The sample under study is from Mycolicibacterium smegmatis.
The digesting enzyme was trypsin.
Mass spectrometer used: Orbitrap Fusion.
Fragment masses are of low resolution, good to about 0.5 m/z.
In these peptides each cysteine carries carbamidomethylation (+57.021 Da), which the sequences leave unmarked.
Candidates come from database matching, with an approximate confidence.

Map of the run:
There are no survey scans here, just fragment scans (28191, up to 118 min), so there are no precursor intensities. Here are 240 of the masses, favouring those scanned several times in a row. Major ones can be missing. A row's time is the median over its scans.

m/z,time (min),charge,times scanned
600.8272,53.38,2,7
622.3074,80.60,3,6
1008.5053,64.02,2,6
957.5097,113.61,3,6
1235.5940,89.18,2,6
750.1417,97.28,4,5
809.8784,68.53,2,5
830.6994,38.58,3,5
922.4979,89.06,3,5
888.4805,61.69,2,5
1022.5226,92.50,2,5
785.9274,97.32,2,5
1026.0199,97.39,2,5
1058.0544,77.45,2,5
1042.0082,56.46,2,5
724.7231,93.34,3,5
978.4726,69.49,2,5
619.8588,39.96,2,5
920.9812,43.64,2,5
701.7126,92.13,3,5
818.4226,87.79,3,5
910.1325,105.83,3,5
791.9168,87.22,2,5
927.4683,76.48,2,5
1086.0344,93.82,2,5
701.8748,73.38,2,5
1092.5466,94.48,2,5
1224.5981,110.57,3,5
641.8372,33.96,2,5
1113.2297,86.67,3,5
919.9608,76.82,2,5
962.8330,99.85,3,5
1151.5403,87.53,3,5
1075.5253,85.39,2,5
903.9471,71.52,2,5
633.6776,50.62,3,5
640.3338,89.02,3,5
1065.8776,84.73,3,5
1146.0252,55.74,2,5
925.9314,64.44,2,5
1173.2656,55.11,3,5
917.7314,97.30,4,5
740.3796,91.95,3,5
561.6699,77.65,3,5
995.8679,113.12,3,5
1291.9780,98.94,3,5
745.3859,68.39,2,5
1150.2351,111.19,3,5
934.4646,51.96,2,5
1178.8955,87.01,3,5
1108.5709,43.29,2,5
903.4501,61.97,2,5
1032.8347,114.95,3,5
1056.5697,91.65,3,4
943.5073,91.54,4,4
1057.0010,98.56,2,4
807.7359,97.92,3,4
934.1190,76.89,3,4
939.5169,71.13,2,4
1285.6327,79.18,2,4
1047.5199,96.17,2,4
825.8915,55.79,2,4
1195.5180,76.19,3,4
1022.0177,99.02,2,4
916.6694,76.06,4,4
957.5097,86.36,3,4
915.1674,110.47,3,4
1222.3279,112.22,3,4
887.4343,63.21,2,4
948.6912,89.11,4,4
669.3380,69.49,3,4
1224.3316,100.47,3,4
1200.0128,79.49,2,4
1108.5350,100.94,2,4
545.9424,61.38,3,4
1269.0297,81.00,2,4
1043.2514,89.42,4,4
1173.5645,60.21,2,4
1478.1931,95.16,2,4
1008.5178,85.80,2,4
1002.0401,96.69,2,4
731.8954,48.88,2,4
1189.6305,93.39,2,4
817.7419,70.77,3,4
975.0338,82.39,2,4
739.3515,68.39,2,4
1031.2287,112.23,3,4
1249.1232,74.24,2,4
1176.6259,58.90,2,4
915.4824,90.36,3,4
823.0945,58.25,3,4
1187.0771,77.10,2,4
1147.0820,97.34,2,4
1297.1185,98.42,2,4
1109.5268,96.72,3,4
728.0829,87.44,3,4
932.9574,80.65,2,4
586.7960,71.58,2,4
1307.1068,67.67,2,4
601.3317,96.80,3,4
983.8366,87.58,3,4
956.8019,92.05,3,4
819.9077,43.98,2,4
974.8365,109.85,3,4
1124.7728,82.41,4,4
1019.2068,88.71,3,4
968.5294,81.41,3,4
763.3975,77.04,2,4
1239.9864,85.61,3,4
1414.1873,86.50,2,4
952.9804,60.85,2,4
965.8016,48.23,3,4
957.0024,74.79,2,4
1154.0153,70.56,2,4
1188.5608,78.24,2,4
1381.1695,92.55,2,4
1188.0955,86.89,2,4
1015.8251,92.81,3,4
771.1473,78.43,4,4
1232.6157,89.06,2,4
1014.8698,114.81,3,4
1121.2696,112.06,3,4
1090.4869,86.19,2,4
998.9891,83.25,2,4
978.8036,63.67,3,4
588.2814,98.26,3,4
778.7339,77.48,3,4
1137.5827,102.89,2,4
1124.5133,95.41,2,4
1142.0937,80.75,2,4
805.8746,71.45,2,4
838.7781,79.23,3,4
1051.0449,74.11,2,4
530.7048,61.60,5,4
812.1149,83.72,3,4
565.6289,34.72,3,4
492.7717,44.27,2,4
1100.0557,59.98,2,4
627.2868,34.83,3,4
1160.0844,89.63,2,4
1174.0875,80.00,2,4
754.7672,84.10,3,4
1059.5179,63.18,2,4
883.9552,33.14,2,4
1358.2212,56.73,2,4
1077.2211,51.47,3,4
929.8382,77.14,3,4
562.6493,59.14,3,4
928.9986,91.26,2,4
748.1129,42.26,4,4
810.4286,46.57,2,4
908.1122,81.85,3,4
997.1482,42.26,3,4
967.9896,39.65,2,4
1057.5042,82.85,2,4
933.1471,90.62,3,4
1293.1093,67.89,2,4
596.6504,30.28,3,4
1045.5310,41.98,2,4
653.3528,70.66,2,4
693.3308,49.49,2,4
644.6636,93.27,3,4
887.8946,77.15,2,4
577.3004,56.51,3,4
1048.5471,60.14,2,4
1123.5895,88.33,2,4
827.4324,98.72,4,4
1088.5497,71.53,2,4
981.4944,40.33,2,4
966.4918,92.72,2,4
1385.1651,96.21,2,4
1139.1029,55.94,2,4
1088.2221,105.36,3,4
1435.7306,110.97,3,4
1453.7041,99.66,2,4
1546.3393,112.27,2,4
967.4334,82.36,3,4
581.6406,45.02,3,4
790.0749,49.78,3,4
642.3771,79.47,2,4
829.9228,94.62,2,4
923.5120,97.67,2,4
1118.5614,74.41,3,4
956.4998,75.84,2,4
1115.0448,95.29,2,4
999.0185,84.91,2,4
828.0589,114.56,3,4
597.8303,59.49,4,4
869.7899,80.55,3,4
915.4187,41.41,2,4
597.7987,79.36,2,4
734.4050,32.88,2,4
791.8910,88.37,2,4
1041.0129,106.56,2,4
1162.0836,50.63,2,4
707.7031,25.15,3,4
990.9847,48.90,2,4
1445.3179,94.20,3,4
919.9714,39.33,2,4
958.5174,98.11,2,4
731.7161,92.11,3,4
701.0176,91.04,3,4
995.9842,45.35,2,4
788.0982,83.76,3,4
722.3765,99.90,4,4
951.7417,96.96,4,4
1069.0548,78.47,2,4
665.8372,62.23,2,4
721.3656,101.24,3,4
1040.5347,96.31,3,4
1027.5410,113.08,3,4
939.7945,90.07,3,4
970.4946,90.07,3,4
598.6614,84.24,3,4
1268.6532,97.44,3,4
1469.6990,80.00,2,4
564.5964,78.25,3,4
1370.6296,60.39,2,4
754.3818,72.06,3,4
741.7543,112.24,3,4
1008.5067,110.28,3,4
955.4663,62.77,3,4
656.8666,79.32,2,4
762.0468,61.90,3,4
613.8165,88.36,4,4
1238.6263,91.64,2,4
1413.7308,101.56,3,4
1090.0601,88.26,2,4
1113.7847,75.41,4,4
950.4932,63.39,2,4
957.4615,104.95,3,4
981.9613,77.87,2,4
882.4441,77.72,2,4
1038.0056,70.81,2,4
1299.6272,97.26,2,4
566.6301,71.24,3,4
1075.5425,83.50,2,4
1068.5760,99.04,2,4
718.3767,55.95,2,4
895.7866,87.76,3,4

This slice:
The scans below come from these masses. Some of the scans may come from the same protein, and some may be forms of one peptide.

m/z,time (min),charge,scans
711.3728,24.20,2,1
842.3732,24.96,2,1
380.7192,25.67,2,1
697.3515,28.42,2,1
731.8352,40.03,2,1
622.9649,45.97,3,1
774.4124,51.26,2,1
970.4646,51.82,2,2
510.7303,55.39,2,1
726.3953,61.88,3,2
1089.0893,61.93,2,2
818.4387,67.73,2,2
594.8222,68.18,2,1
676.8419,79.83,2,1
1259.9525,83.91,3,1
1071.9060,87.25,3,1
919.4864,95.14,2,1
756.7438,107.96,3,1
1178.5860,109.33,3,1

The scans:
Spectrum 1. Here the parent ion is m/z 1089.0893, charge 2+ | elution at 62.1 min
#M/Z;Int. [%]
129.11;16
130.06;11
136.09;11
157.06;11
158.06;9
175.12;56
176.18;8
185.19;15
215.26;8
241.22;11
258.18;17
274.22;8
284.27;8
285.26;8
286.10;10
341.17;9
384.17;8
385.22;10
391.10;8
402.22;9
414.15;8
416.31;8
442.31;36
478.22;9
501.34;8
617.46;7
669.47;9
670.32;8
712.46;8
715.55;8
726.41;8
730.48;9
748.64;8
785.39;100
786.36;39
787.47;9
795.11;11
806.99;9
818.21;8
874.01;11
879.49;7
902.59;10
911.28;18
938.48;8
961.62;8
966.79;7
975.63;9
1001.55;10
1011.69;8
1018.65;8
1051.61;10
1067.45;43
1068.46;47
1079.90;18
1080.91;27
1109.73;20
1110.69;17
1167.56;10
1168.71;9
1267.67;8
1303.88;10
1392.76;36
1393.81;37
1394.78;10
Assignments: 785.39 is y6 | 175.12 is y1 | 1068.46 is y9 | 786.36 is y6 isotope | 1393.81 is b14 isotope | 442.31 is b4 | 1392.76 is b14 | 1109.73 is b11 | 1079.90 is precursor-H2O++ | 1110.69 is b11 isotope | 258.18 is a3 | 185.19 is b2 | 136.09 is immonium Y | 157.06 is y1-H2O or a2 | 286.10 is b3 | 385.22 is y3-NH3 | 1167.56 is y10 | 402.22 is y3 | 669.47 is a7 | 806.99 is b16++ | 274.22 is y2 | 414.15 is a4 | 879.49 is b17-H2O++
Peptide candidates:
1) ALTRPGTTLVVPADGYYQVR, confident, 99%
From: Cys/Met metabolism pyridoxal-phosphate-dependent enzyme (MSMEI_2334, I7FZX1)

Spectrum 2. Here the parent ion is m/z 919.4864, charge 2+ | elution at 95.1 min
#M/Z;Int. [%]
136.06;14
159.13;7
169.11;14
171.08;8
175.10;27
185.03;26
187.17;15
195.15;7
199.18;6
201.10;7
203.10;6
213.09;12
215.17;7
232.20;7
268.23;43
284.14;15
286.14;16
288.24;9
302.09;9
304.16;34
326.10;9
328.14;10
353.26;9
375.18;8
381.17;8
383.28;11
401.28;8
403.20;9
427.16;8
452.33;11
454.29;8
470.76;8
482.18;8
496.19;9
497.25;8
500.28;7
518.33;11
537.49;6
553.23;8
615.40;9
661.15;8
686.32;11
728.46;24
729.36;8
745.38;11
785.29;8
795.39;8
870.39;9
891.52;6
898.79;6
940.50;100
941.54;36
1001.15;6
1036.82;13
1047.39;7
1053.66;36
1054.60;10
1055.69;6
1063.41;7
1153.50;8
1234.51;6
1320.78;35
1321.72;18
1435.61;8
Assignments: 940.50 is y9 | 1053.66 is y10 | 941.54 is y9 isotope | 1320.78 is y13 | 304.16 is b3 | 175.10 is y1 | 728.46 is y7 | 1321.72 is y13 isotope | 286.14 is b3-H2O or y2-NH3 | 686.32 is b7 | 518.33 is b5 | 1054.60 is y10 isotope | 403.20 is b4 | 615.40 is y6 | 785.29 is b8 | 470.76 is y9++ | 375.18 is a4 | 729.36 is y7 isotope | 171.08 is b2-H2O | 661.15 is y13++ | 500.28 is b5-H2O
Peptide candidates:
1) TSDVDPAVIPDLVAAAQR, confident, 99%
From: CalR5 (MSMEI_4353, I7FQ28)

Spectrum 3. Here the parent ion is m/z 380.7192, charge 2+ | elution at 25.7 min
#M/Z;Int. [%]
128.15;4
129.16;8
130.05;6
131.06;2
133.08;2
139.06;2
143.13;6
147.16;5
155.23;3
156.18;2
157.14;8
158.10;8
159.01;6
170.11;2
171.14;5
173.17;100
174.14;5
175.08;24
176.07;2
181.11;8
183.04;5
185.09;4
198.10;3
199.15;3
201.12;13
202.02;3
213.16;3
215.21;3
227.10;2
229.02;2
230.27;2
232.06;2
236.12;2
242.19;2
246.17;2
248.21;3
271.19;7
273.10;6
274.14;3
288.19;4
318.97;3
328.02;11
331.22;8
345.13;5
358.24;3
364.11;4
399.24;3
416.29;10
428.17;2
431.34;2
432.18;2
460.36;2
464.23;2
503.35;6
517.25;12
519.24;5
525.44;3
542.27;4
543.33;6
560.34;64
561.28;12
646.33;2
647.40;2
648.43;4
Assignments: 173.17 is a2 | 560.34 is y6 | 175.08 is y1 | 201.12 is b2 | 561.28 is y6 isotope | 416.29 is y4 | 158.10 is y1-NH3 | 157.14 is y1-H2O | 271.19 is y2-NH3 | 503.35 is y5 | 543.33 is y6-NH3 | 183.04 is b2-H2O | 288.19 is y2 | 542.27 is y6-H2O
Peptide candidates:
1) SLGSAGLR, confident, 99%
From: Cys/Met metabolism pyridoxal-phosphate-dependent enzyme (MSMEI_2334, I7FZX1)

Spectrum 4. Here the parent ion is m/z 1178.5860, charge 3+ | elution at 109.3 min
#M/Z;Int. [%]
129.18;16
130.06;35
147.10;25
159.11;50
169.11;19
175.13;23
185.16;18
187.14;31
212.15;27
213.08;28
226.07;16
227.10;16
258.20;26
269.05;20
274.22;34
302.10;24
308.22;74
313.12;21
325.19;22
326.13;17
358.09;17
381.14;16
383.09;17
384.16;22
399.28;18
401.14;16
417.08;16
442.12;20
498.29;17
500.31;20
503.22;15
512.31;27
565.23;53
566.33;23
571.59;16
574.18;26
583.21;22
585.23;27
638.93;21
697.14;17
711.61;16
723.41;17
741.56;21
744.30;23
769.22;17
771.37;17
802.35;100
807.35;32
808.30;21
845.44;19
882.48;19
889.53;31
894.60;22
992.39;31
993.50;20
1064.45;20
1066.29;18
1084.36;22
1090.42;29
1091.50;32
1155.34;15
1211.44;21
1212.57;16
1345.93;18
Assignments: 802.35 is y17++ | 565.23 is b6 | 159.11 is immonium W | 1091.50 is y11 | 992.39 is y10 | 187.14 is b2 | 574.18 is y6 | 258.20 is b3 | 147.10 is y1 | 744.30 is y8 | 566.33 is b6 isotope | 313.12 is y3-H2O | 1064.45 is b11 | 993.50 is y10 isotope | 845.44 is y9 | 503.22 is y5
Peptide candidates:
1) DAAPPLPADDTPADWDALVPGTGAQVFTGIAGDLAK, fairly confident, 90%
From: CalR5 (MSMEI_4353, I7FQ28)

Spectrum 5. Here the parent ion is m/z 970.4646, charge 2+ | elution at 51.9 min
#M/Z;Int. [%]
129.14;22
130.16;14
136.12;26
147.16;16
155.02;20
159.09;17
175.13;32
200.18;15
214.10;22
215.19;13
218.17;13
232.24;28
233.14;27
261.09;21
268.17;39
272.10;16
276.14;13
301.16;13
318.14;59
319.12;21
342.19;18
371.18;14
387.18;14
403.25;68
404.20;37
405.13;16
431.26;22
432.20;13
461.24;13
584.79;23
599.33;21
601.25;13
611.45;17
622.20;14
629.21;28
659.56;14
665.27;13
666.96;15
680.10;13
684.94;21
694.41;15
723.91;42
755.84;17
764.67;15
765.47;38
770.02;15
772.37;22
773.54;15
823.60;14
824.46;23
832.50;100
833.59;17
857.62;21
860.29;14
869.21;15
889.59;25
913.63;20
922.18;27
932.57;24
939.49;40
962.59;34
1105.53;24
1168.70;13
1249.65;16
Assignments: 403.25 is a4 | 318.14 is b3 | 629.21 is a6 | 584.79 is y11++ | 772.37 is b7 | 431.26 is b4 | 129.14 is y1-H2O | 261.09 is b2 | 147.16 is y1 | 869.21 is b8 | 622.20 is y5 | 276.14 is y2-H2O | 1168.70 is y11
Peptide candidates:
1) YPGLPEDPAHAVAAEQM(ox)K, fairly confident, 90%
From: Cys/Met metabolism pyridoxal-phosphate-dependent enzyme (MSMEI_2334, I7FZX1)

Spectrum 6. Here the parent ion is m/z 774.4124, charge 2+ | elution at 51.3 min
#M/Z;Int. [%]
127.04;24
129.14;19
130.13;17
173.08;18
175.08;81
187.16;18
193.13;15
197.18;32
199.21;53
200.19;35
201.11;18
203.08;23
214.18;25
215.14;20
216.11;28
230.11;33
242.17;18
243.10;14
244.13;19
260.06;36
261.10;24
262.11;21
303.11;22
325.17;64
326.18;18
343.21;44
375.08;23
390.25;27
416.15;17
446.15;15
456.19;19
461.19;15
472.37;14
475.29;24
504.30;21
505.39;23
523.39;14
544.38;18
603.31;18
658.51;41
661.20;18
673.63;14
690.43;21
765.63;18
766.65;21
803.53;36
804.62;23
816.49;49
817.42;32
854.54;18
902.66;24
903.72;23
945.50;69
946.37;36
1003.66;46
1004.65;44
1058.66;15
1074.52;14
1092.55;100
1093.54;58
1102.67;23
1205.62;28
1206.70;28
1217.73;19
Assignments: 1092.55 is y9 | 175.08 is y1 | 945.50 is y8 | 325.17 is b3-H2O | 1093.54 is y9 isotope | 816.49 is y7 | 343.21 is b3 | 658.51 is y5 | 946.37 is y8 isotope | 197.18 is b2-H2O | 817.42 is y7 isotope | 1205.62 is y10 | 303.11 is y2 | 215.14 is b2 | 456.19 is b4 | 765.63 is precursor-H2O++ | 187.16 is a2 | 603.31 is b5 or y10++ | 544.38 is y4 | 416.15 is y3 | 1074.52 is y9-H2O
Peptide candidates:
1) ITQIFEGTNQIQR, confident, 99%
From: Acyl-CoA dehydrogenase (MSMEG_0108, A0QNN6)

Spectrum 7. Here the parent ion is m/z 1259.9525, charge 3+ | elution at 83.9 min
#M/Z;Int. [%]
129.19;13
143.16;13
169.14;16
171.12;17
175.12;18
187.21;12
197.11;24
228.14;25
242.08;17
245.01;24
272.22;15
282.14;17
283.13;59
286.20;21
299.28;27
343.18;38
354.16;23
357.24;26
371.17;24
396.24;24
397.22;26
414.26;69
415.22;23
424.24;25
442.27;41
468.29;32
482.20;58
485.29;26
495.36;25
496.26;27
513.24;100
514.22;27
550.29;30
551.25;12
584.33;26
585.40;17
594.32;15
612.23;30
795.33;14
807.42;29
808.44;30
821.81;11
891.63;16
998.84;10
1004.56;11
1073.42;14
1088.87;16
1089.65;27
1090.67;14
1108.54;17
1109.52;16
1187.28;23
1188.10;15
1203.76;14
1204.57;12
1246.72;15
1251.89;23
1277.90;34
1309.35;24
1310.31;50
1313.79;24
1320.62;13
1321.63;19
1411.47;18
Assignments: 513.24 is b6 | 414.26 is a5 | 482.20 is y4 | 442.27 is b5 | 1277.90 is b26++ | 612.23 is b7 or y11++ | 807.42 is y7 | 514.22 is b6 isotope | 496.26 is b11++ or b6-NH3 | 299.28 is y5++ or a4 | 485.29 is a6 | 584.33 is a7 | 424.24 is b5-H2O | 228.14 is b3 | 1309.35 is y24++ | 1187.28 is y22++ | 175.12 is y1 | 1108.54 is y10 | 171.12 is b2 | 594.32 is b7-H2O | 143.16 is a2 | 1320.62 is y12
Peptide candidates:
1) AVGVDAVPGQPVAPM(ox)PVPASTYHLSPDATEPLDSYGR, confident, 98%
From: Cys/Met metabolism pyridoxal-phosphate-dependent enzyme (MSMEI_2334, I7FZX1)

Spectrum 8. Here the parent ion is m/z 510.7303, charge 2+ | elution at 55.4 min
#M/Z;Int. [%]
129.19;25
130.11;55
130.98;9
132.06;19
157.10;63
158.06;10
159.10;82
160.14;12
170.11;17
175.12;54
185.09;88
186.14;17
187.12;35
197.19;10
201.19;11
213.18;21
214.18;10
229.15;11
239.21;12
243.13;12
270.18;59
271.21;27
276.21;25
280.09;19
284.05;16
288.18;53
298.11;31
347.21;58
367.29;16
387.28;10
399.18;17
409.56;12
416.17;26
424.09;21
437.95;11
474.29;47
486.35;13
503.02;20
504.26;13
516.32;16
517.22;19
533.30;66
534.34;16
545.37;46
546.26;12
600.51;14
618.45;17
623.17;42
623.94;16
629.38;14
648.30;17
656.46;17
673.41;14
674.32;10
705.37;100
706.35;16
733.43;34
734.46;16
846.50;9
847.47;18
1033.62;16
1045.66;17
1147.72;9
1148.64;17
Assignments: 705.37 is y6 | 159.10 is immonium W | 533.30 is y4 | 157.10 is y1-H2O | 347.21 is y3 | 175.12 is y1 | 288.18 is a2 | 298.11 is b2-H2O | 276.21 is y2 | 648.30 is y5 | 516.32 is y4-NH3 | 706.35 is y6 isotope | 534.34 is y4 isotope | 846.50 is b7
Peptide candidates:
1) EWGDWATR, confident, 99%
From: CalR5 (MSMEI_4353, I7FQ28)

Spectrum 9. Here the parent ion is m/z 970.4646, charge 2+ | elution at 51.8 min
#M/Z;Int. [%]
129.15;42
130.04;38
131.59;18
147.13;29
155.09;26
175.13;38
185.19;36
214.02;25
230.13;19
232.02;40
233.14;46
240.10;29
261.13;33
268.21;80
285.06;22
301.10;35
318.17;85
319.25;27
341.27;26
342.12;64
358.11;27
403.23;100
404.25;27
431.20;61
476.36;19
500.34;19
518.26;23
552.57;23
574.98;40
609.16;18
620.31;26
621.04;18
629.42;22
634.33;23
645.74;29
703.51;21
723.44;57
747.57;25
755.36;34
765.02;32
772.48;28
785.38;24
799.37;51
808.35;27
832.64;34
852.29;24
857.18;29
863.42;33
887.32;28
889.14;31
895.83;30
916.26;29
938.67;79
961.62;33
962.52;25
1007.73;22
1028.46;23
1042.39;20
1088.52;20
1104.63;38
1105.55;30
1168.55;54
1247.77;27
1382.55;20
Same precursor as scan 5 and at about the same time. Recurring here: scan 5's b2, b3, b4, b7, y1 and y11.
Assignments: 403.23 is a4 | 318.17 is b3 | 431.20 is b4 | 1168.55 is y11 | 233.14 is a2 | 129.15 is y1-H2O | 574.98 is b11++ | 755.36 is y14++ | 261.13 is b2 | 863.42 is y8 | 961.62 is precursor-H2O++ | 889.14 is y17++ | 147.13 is y1 | 772.48 is b7 | 629.42 is a6 | 500.34 is a5
Peptide candidates:
1) YPGLPEDPAHAVAAEQM(ox)K, confident, 99%
From: Cys/Met metabolism pyridoxal-phosphate-dependent enzyme (MSMEI_2334, I7FZX1)

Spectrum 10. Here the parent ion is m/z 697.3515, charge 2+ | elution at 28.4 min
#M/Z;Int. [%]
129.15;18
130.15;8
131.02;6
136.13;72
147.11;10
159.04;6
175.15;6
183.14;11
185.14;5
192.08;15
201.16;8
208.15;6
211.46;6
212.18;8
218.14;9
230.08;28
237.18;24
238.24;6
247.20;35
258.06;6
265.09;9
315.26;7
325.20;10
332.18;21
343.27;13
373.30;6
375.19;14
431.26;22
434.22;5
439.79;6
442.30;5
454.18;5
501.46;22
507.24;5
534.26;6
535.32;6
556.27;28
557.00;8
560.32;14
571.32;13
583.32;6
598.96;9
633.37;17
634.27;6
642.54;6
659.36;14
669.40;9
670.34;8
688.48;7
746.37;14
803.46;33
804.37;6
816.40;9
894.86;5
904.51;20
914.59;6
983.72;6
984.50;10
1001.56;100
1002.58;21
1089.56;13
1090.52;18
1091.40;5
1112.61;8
Assignments: 1001.56 is y10 | 247.20 is b2-H2O | 803.46 is y8 | 237.18 is a2 | 431.26 is y4 | 501.46 is y10++ | 1002.58 is y10 isotope | 332.18 is y3 | 904.51 is y9 | 129.15 is y1-H2O | 746.37 is y7 | 375.19 is b3-H2O | 560.32 is y5 | 659.36 is y6 | 147.11 is y1 | 984.50 is y10-NH3 | 265.09 is b2 | 816.40 is b8-H2O | 218.14 is y2 | 201.16 is y2-NH3 | 1112.61 is y11-NH3 | 315.26 is y3-NH3 | 688.48 is precursor-H2O++ | 804.37 is y8 isotope
Peptide candidates:
1) YTQPTGSVEVNAK, confident, 99%
From: CalR5 (MSMEI_4353, I7FQ28)

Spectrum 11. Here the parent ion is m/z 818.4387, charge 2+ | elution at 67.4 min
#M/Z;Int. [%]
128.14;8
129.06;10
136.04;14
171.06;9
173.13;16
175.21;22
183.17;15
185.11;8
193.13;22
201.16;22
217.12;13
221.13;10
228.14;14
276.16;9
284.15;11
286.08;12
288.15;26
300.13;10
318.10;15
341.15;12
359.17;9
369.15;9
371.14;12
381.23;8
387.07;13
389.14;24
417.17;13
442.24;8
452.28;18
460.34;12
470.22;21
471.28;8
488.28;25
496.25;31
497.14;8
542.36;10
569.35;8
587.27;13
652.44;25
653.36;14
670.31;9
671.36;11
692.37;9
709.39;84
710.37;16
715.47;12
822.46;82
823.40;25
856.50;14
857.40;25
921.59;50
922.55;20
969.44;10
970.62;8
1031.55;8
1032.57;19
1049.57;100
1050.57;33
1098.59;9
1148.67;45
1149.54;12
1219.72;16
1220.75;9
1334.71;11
Assignments: 1049.57 is y10 | 709.39 is y7 | 822.46 is y8 | 921.59 is y9 | 1148.67 is y11 | 1050.57 is y10 isotope | 496.25 is y4 | 823.40 is y8 isotope | 488.28 is b5 | 652.44 is y6 | 389.14 is a4 | 201.16 is b2 | 175.21 is y1 | 470.22 is b5-H2O | 922.55 is y9 isotope | 1032.57 is y10-NH3 | 1219.72 is y12 | 173.13 is a2 | 710.37 is y7 isotope | 183.17 is b2-H2O | 136.04 is immonium Y | 653.36 is y6 isotope | 417.17 is b4 | 587.27 is b6 | 1149.54 is y11 isotope | 460.34 is a5 | 715.47 is b7 | 1334.71 is y13 | 284.15 is b3-H2O | 1220.75 is y12 isotope | 276.16 is y2 | 692.37 is y7-NH3 | 471.28 is b5-H2O isotope | 569.35 is b6-H2O | 1031.55 is y10-H2O | 497.14 is y4 isotope
Peptide candidates:
1) VTTDAVQVLGGVGYTR, confident, 99%
From: Acyl-CoA dehydrogenase (MSMEG_0108, A0QNN6)

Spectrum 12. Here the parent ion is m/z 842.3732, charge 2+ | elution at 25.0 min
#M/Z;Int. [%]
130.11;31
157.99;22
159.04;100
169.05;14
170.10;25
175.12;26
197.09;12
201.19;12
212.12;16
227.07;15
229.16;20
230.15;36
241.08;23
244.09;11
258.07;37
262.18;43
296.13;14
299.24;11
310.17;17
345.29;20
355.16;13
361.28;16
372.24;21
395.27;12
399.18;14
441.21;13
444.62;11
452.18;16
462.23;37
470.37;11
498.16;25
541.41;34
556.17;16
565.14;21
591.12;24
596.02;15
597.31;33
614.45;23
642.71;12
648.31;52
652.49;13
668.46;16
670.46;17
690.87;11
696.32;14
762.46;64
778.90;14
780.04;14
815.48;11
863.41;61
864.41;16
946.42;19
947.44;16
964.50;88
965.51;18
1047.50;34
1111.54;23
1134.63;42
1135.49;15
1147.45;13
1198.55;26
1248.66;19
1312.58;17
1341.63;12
Assignments: 964.50 is y9 | 762.46 is y7 | 863.41 is y8 | 648.31 is y6 | 262.18 is y2 | 462.23 is y4 | 258.07 is b2 | 230.15 is a2 | 175.12 is y1 | 1198.55 is y11 | 1111.54 is y10 | 372.24 is b3 | 946.42 is y9-H2O | 965.51 is y9 isotope | 1312.58 is y12 | 864.41 is y8 isotope | 361.28 is y3 | 556.17 is b5-NH3 or y10++ | 355.16 is b3-NH3
Peptide candidates:
1) WANNSM(ox)TTNGETVSR, confident, 99%
From: CalR5 (MSMEI_4353, I7FQ28)

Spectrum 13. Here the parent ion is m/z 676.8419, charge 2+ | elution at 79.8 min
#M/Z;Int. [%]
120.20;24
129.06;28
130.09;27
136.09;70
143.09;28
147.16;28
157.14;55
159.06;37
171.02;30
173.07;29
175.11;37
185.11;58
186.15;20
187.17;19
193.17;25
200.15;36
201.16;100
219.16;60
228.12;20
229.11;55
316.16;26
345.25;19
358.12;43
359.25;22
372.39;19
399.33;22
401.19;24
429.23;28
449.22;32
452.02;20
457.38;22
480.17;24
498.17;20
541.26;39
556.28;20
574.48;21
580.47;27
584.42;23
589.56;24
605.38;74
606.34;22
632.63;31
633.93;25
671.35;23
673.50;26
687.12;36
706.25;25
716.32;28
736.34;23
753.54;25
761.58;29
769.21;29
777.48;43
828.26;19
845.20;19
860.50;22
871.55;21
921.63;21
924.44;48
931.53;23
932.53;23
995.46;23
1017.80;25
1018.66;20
Assignments: 201.16 is a2 | 605.38 is y5 | 229.11 is b2 | 924.44 is y8 | 777.48 is y7 | 358.12 is b3 | 147.16 is y1 | 429.23 is b4 | 129.06 is y1-H2O | 401.19 is a4 | 120.20 is immonium F | 995.46 is y9 | 606.34 is y5 isotope
Peptide candidates:
1) DLEAFATPLTM(ox)K, confident, 99%
From: Bbc-1 (MSMEI_1315, I7FFZ0)

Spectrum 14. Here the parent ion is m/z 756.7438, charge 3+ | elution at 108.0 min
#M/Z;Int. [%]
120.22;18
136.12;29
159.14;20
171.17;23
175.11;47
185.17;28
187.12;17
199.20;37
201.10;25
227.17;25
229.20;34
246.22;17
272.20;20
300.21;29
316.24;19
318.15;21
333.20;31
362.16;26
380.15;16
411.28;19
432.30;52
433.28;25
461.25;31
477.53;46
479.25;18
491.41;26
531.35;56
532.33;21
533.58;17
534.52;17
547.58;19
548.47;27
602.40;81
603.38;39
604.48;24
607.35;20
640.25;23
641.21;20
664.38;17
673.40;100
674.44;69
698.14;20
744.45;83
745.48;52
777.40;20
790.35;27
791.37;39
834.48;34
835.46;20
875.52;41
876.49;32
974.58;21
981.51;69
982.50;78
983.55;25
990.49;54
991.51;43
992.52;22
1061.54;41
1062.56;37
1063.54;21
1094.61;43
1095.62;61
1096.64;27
Assignments: 673.40 is y7 | 744.45 is y8 | 602.40 is y6 | 981.51 is b9 | 531.35 is y5 | 990.49 is y10 | 745.48 is y8 isotope | 432.30 is y4 | 175.11 is y1 | 1094.61 is b10 | 991.51 is y10 isotope | 875.52 is y9 | 1061.54 is y11 | 603.38 is y6 isotope | 199.20 is a2 | 834.48 is b8 | 333.20 is y3 | 461.25 is b4-H2O | 491.41 is b9++ | 227.17 is b2 | 532.33 is y5 isotope | 607.35 is b5 | 835.46 is b8 isotope | 777.40 is b7 | 316.24 is y3-NH3 | 120.22 is immonium F | 479.25 is b4 | 246.22 is y2 | 664.38 is b6
Peptide candidates:
1) IIDHQGLGFLLADMAAAVVSAR, confident, 99%
From: Acyl-CoA dehydrogenase (MSMEG_0108, A0QNN6)

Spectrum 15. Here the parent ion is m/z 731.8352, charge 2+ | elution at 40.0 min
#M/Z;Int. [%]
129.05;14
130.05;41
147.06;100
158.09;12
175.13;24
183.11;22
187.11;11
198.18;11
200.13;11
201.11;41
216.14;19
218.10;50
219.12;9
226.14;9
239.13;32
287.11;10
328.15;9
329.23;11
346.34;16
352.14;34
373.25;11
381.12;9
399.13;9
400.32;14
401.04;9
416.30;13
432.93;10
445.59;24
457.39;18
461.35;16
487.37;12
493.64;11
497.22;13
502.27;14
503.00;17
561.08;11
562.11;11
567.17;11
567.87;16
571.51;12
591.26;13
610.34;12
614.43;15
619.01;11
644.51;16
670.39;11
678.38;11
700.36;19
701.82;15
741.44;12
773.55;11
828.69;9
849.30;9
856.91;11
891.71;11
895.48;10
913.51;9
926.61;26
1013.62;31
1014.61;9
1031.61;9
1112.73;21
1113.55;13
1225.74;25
Assignments: 147.06 is y1 | 218.10 is y2 | 130.05 is y1-NH3 | 201.11 is y2-NH3 | 183.11 is a2 | 346.34 is y3 | 129.05 is y1-H2O | 610.34 is b5 | 200.13 is y2-H2O | 329.23 is y3-NH3 | 913.51 is b8-H2O | 328.15 is y3-H2O
Peptide candidates:
1) IPDFHM(ox)SSVSQAQ, confident, 99%
From: CalR5 (MSMEI_4353, I7FQ28)

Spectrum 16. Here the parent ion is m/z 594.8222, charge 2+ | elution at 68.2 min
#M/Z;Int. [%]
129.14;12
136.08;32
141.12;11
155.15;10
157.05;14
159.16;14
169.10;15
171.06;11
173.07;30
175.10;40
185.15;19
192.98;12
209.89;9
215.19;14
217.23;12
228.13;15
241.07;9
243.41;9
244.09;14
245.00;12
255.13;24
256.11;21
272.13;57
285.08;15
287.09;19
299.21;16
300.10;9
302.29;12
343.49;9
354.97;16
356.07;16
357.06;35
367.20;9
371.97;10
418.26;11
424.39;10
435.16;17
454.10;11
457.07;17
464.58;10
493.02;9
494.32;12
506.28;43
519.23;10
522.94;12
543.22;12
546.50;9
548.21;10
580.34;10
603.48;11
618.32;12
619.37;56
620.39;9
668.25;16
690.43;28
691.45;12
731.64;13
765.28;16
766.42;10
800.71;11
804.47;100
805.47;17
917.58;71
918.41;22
Assignments: 804.47 is y7 | 917.58 is y8 | 272.13 is y2 or b3 | 619.37 is y5 | 506.28 is y4 | 175.10 is y1 | 136.08 is immonium Y | 173.07 is b2 | 690.43 is y6 | 255.13 is y2-NH3 or b3-NH3 | 918.41 is y8 isotope | 805.47 is y7 isotope | 435.16 is y3 | 244.09 is a3 | 691.45 is y6 isotope | 418.26 is y3-NH3 | 155.15 is b2-H2O | 620.39 is y5 isotope | 367.20 is b4-H2O
Peptide candidates:
1) DGVINALAYPR, confident, 99%
From: CalR5 (MSMEI_4353, I7FQ28)

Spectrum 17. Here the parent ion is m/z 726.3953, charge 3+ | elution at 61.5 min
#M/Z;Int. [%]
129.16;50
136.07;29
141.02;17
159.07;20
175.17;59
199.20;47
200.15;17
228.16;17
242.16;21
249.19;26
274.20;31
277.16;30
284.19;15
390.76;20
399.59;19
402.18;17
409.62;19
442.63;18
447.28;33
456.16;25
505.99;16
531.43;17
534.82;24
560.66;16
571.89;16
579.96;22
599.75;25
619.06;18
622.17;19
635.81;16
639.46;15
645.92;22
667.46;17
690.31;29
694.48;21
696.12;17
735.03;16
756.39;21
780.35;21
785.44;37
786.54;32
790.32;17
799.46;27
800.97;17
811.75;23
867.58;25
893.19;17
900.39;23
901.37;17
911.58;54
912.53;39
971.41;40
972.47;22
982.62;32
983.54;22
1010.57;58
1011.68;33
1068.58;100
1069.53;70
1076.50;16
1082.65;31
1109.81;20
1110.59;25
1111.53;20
The same neutral mass as scan 1, in a different charge state. Shared peaks include scan 1's b11, y1, y2, y3, y6 and y9.
Assignments: 1068.58 is y9 | 1069.53 is y9 isotope | 175.17 is y1 | 1010.57 is b10 | 911.58 is b9 | 971.41 is y8 | 912.53 is b9 isotope | 785.44 is y6 | 1011.68 is b10 isotope | 274.20 is y2 | 136.07 is immonium Y | 690.31 is y12++ | 534.82 is y9++ | 900.39 is y7 | 972.47 is y8 isotope | 1109.81 is b11 | 402.18 is y3 | 505.99 is b10++ | 639.46 is b13++
Peptide candidates:
1) ALTRPGTTLVVPADGYYQVR, confident, 99%
From: Cys/Met metabolism pyridoxal-phosphate-dependent enzyme (MSMEI_2334, I7FZX1)

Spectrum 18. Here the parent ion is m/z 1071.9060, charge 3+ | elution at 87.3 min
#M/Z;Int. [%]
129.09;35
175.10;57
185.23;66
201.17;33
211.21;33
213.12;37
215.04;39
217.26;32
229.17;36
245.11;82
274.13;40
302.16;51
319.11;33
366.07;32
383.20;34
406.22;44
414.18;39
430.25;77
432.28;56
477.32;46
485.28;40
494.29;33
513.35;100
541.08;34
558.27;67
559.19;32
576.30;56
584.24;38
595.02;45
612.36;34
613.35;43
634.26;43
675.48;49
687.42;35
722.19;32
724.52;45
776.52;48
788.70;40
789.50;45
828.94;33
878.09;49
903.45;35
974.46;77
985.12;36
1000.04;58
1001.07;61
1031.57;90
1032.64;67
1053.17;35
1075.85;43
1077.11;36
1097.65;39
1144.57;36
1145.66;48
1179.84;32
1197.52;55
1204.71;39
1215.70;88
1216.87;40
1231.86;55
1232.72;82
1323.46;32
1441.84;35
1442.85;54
Assignments: 513.35 is b5 | 1031.57 is y11 | 1215.70 is b12 | 974.46 is y10 | 1032.64 is y11 isotope | 1000.04 is y20++ | 576.30 is y6 | 1231.86 is y13 | 675.48 is y7 | 878.09 is y18++ | 477.32 is y5 | 406.22 is y4 | 1216.87 is b12 isotope | 1144.57 is y12 | 903.45 is y9 | 129.09 is y1-H2O | 1441.84 is y15 | 612.36 is b6 | 319.11 is y3
Peptide candidates:
1) KATLVVDNTTATPM(ox)GQQPLSLGADLVVASATK, confident, 99%
From: Cys/Met metabolism pyridoxal-phosphate-dependent enzyme (MSMEI_2334, I7FZX1)

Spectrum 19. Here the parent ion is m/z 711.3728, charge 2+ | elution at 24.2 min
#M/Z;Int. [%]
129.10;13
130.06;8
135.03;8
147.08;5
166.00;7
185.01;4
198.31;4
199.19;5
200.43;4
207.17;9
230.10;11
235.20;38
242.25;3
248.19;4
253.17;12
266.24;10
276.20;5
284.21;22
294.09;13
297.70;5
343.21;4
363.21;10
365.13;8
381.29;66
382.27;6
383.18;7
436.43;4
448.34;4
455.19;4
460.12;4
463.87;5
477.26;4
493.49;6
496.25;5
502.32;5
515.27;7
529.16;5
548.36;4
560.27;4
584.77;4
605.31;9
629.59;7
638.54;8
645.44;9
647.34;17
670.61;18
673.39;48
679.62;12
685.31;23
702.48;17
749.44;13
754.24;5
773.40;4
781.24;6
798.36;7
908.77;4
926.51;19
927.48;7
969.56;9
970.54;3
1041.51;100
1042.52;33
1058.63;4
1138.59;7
Assignments: 1041.51 is b9 | 381.29 is y3 | 1042.52 is b9 isotope | 284.21 is y2 | 926.51 is b8 | 702.48 is precursor-H2O++ | 129.10 is y1-H2O | 363.21 is y3-H2O | 266.24 is y2-H2O | 638.54 is b11++ | 1138.59 is b10 | 927.48 is b8 isotope | 383.18 is b3 | 382.27 is y3 isotope | 147.08 is y1 | 199.19 is a2 | 496.25 is y4
Peptide candidates:
1) LIREELGDDPHK, confident, 99%
From: Bbc-1 (MSMEI_1315, I7FFZ0)

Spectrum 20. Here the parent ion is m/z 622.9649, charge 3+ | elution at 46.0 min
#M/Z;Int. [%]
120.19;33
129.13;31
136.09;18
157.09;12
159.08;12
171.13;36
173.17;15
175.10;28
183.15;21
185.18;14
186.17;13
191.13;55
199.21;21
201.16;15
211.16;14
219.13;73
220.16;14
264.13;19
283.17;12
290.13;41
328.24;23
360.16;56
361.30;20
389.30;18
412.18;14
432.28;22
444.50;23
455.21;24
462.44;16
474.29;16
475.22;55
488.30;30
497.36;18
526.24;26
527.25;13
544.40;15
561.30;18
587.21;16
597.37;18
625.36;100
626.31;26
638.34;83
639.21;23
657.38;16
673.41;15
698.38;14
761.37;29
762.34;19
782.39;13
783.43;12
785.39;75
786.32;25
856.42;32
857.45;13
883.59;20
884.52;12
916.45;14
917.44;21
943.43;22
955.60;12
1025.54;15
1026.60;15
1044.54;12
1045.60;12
Assignments: 625.36 is b6 | 638.34 is y5 | 785.39 is y6 | 360.16 is y3 | 475.22 is y4 | 290.13 is a3 | 120.19 is immonium F | 856.42 is y7 | 175.10 is y1 | 526.24 is b5 | 626.31 is b6 isotope | 786.32 is y6 isotope | 455.21 is b4 | 639.21 is y5 isotope | 943.43 is y8 | 136.09 is immonium Y | 497.36 is b10-H2O++ | 412.18 is b8++ | 857.45 is y7 isotope | 1044.54 is y9 | 157.09 is y1-H2O
Peptide candidates:
1) M(ox)GLHAVPTTSAFYDNAR, confident, 99%
From: Acyl-CoA dehydrogenase (MSMEG_0108, A0QNN6)

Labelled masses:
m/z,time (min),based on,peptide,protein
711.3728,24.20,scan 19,LIREELGDDPHK,Bbc-1 (I7FFZ0)
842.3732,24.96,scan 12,WANNSM(ox)TTNGETVSR,CalR5 (I7FQ28)
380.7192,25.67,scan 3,SLGSAGLR,Cys/Met metabolism pyridoxal-phosphate-dependent enzyme (I7FZX1)
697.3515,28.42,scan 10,YTQPTGSVEVNAK,CalR5 (I7FQ28)
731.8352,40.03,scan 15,IPDFHM(ox)SSVSQAQ,CalR5 (I7FQ28)
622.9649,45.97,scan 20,M(ox)GLHAVPTTSAFYDNAR,Acyl-CoA dehydrogenase (A0QNN6)
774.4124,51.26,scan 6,ITQIFEGTNQIQR,Acyl-CoA dehydrogenase (A0QNN6)
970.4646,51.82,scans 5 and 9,YPGLPEDPAHAVAAEQM(ox)K,Cys/Met metabolism pyridoxal-phosphate-dependent enzyme (I7FZX1)
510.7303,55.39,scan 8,EWGDWATR,CalR5 (I7FQ28)
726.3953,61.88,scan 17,ALTRPGTTLVVPADGYYQVR,Cys/Met metabolism pyridoxal-phosphate-dependent enzyme (I7FZX1)
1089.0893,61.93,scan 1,ALTRPGTTLVVPADGYYQVR,Cys/Met metabolism pyridoxal-phosphate-dependent enzyme (I7FZX1)
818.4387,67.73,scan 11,VTTDAVQVLGGVGYTR,Acyl-CoA dehydrogenase (A0QNN6)
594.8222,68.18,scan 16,DGVINALAYPR,CalR5 (I7FQ28)
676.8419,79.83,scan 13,DLEAFATPLTM(ox)K,Bbc-1 (I7FFZ0)
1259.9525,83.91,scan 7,AVGVDAVPGQPVAPM(ox)PVPASTYHLSPDATEPLDSYGR,Cys/Met metabolism pyridoxal-phosphate-dependent enzyme (I7FZX1)
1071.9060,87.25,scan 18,KATLVVDNTTATPM(ox)GQQPLSLGADLVVASATK,Cys/Met metabolism pyridoxal-phosphate-dependent enzyme (I7FZX1)
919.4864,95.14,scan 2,TSDVDPAVIPDLVAAAQR,CalR5 (I7FQ28)
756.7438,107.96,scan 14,IIDHQGLGFLLADMAAAVVSAR,Acyl-CoA dehydrogenase (A0QNN6)
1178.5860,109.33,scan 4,DAAPPLPADDTPADWDALVPGTGAQVFTGIAGDLAK,CalR5 (I7FQ28)

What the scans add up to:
- Scans 1, 3, 5, 7, 9, 17 and 18: 5 peptides of Cys/Met metabolism pyridoxal-phosphate-dependent enzyme (MSMEI_2334, I7FZX1). These scans cover residues 14-50, 88-107, 165-196, 242-249 and 275-292 of its 369 residues.
- Scans 2, 4, 8, 10, 12, 15 and 16: 7 peptides of CalR5 (MSMEI_4353, I7FQ28). These scans cover residues 35-49, 70-87, 97-132, 163-175, 312-322, 426-433 and 441-453 of its 453 residues.
- Scans 6, 11, 14 and 20: 4 peptides of Acyl-CoA dehydrogenase (MSMEG_0108, A0QNN6). These scans cover residues 202-218, 275-296, 330-345 and 358-370 of its 379 residues.
- Scans 13 and 19: 2 peptides of Bbc-1 (MSMEI_1315, I7FFZ0). These scans cover residues 111-122 and 362-373 of its 473 residues.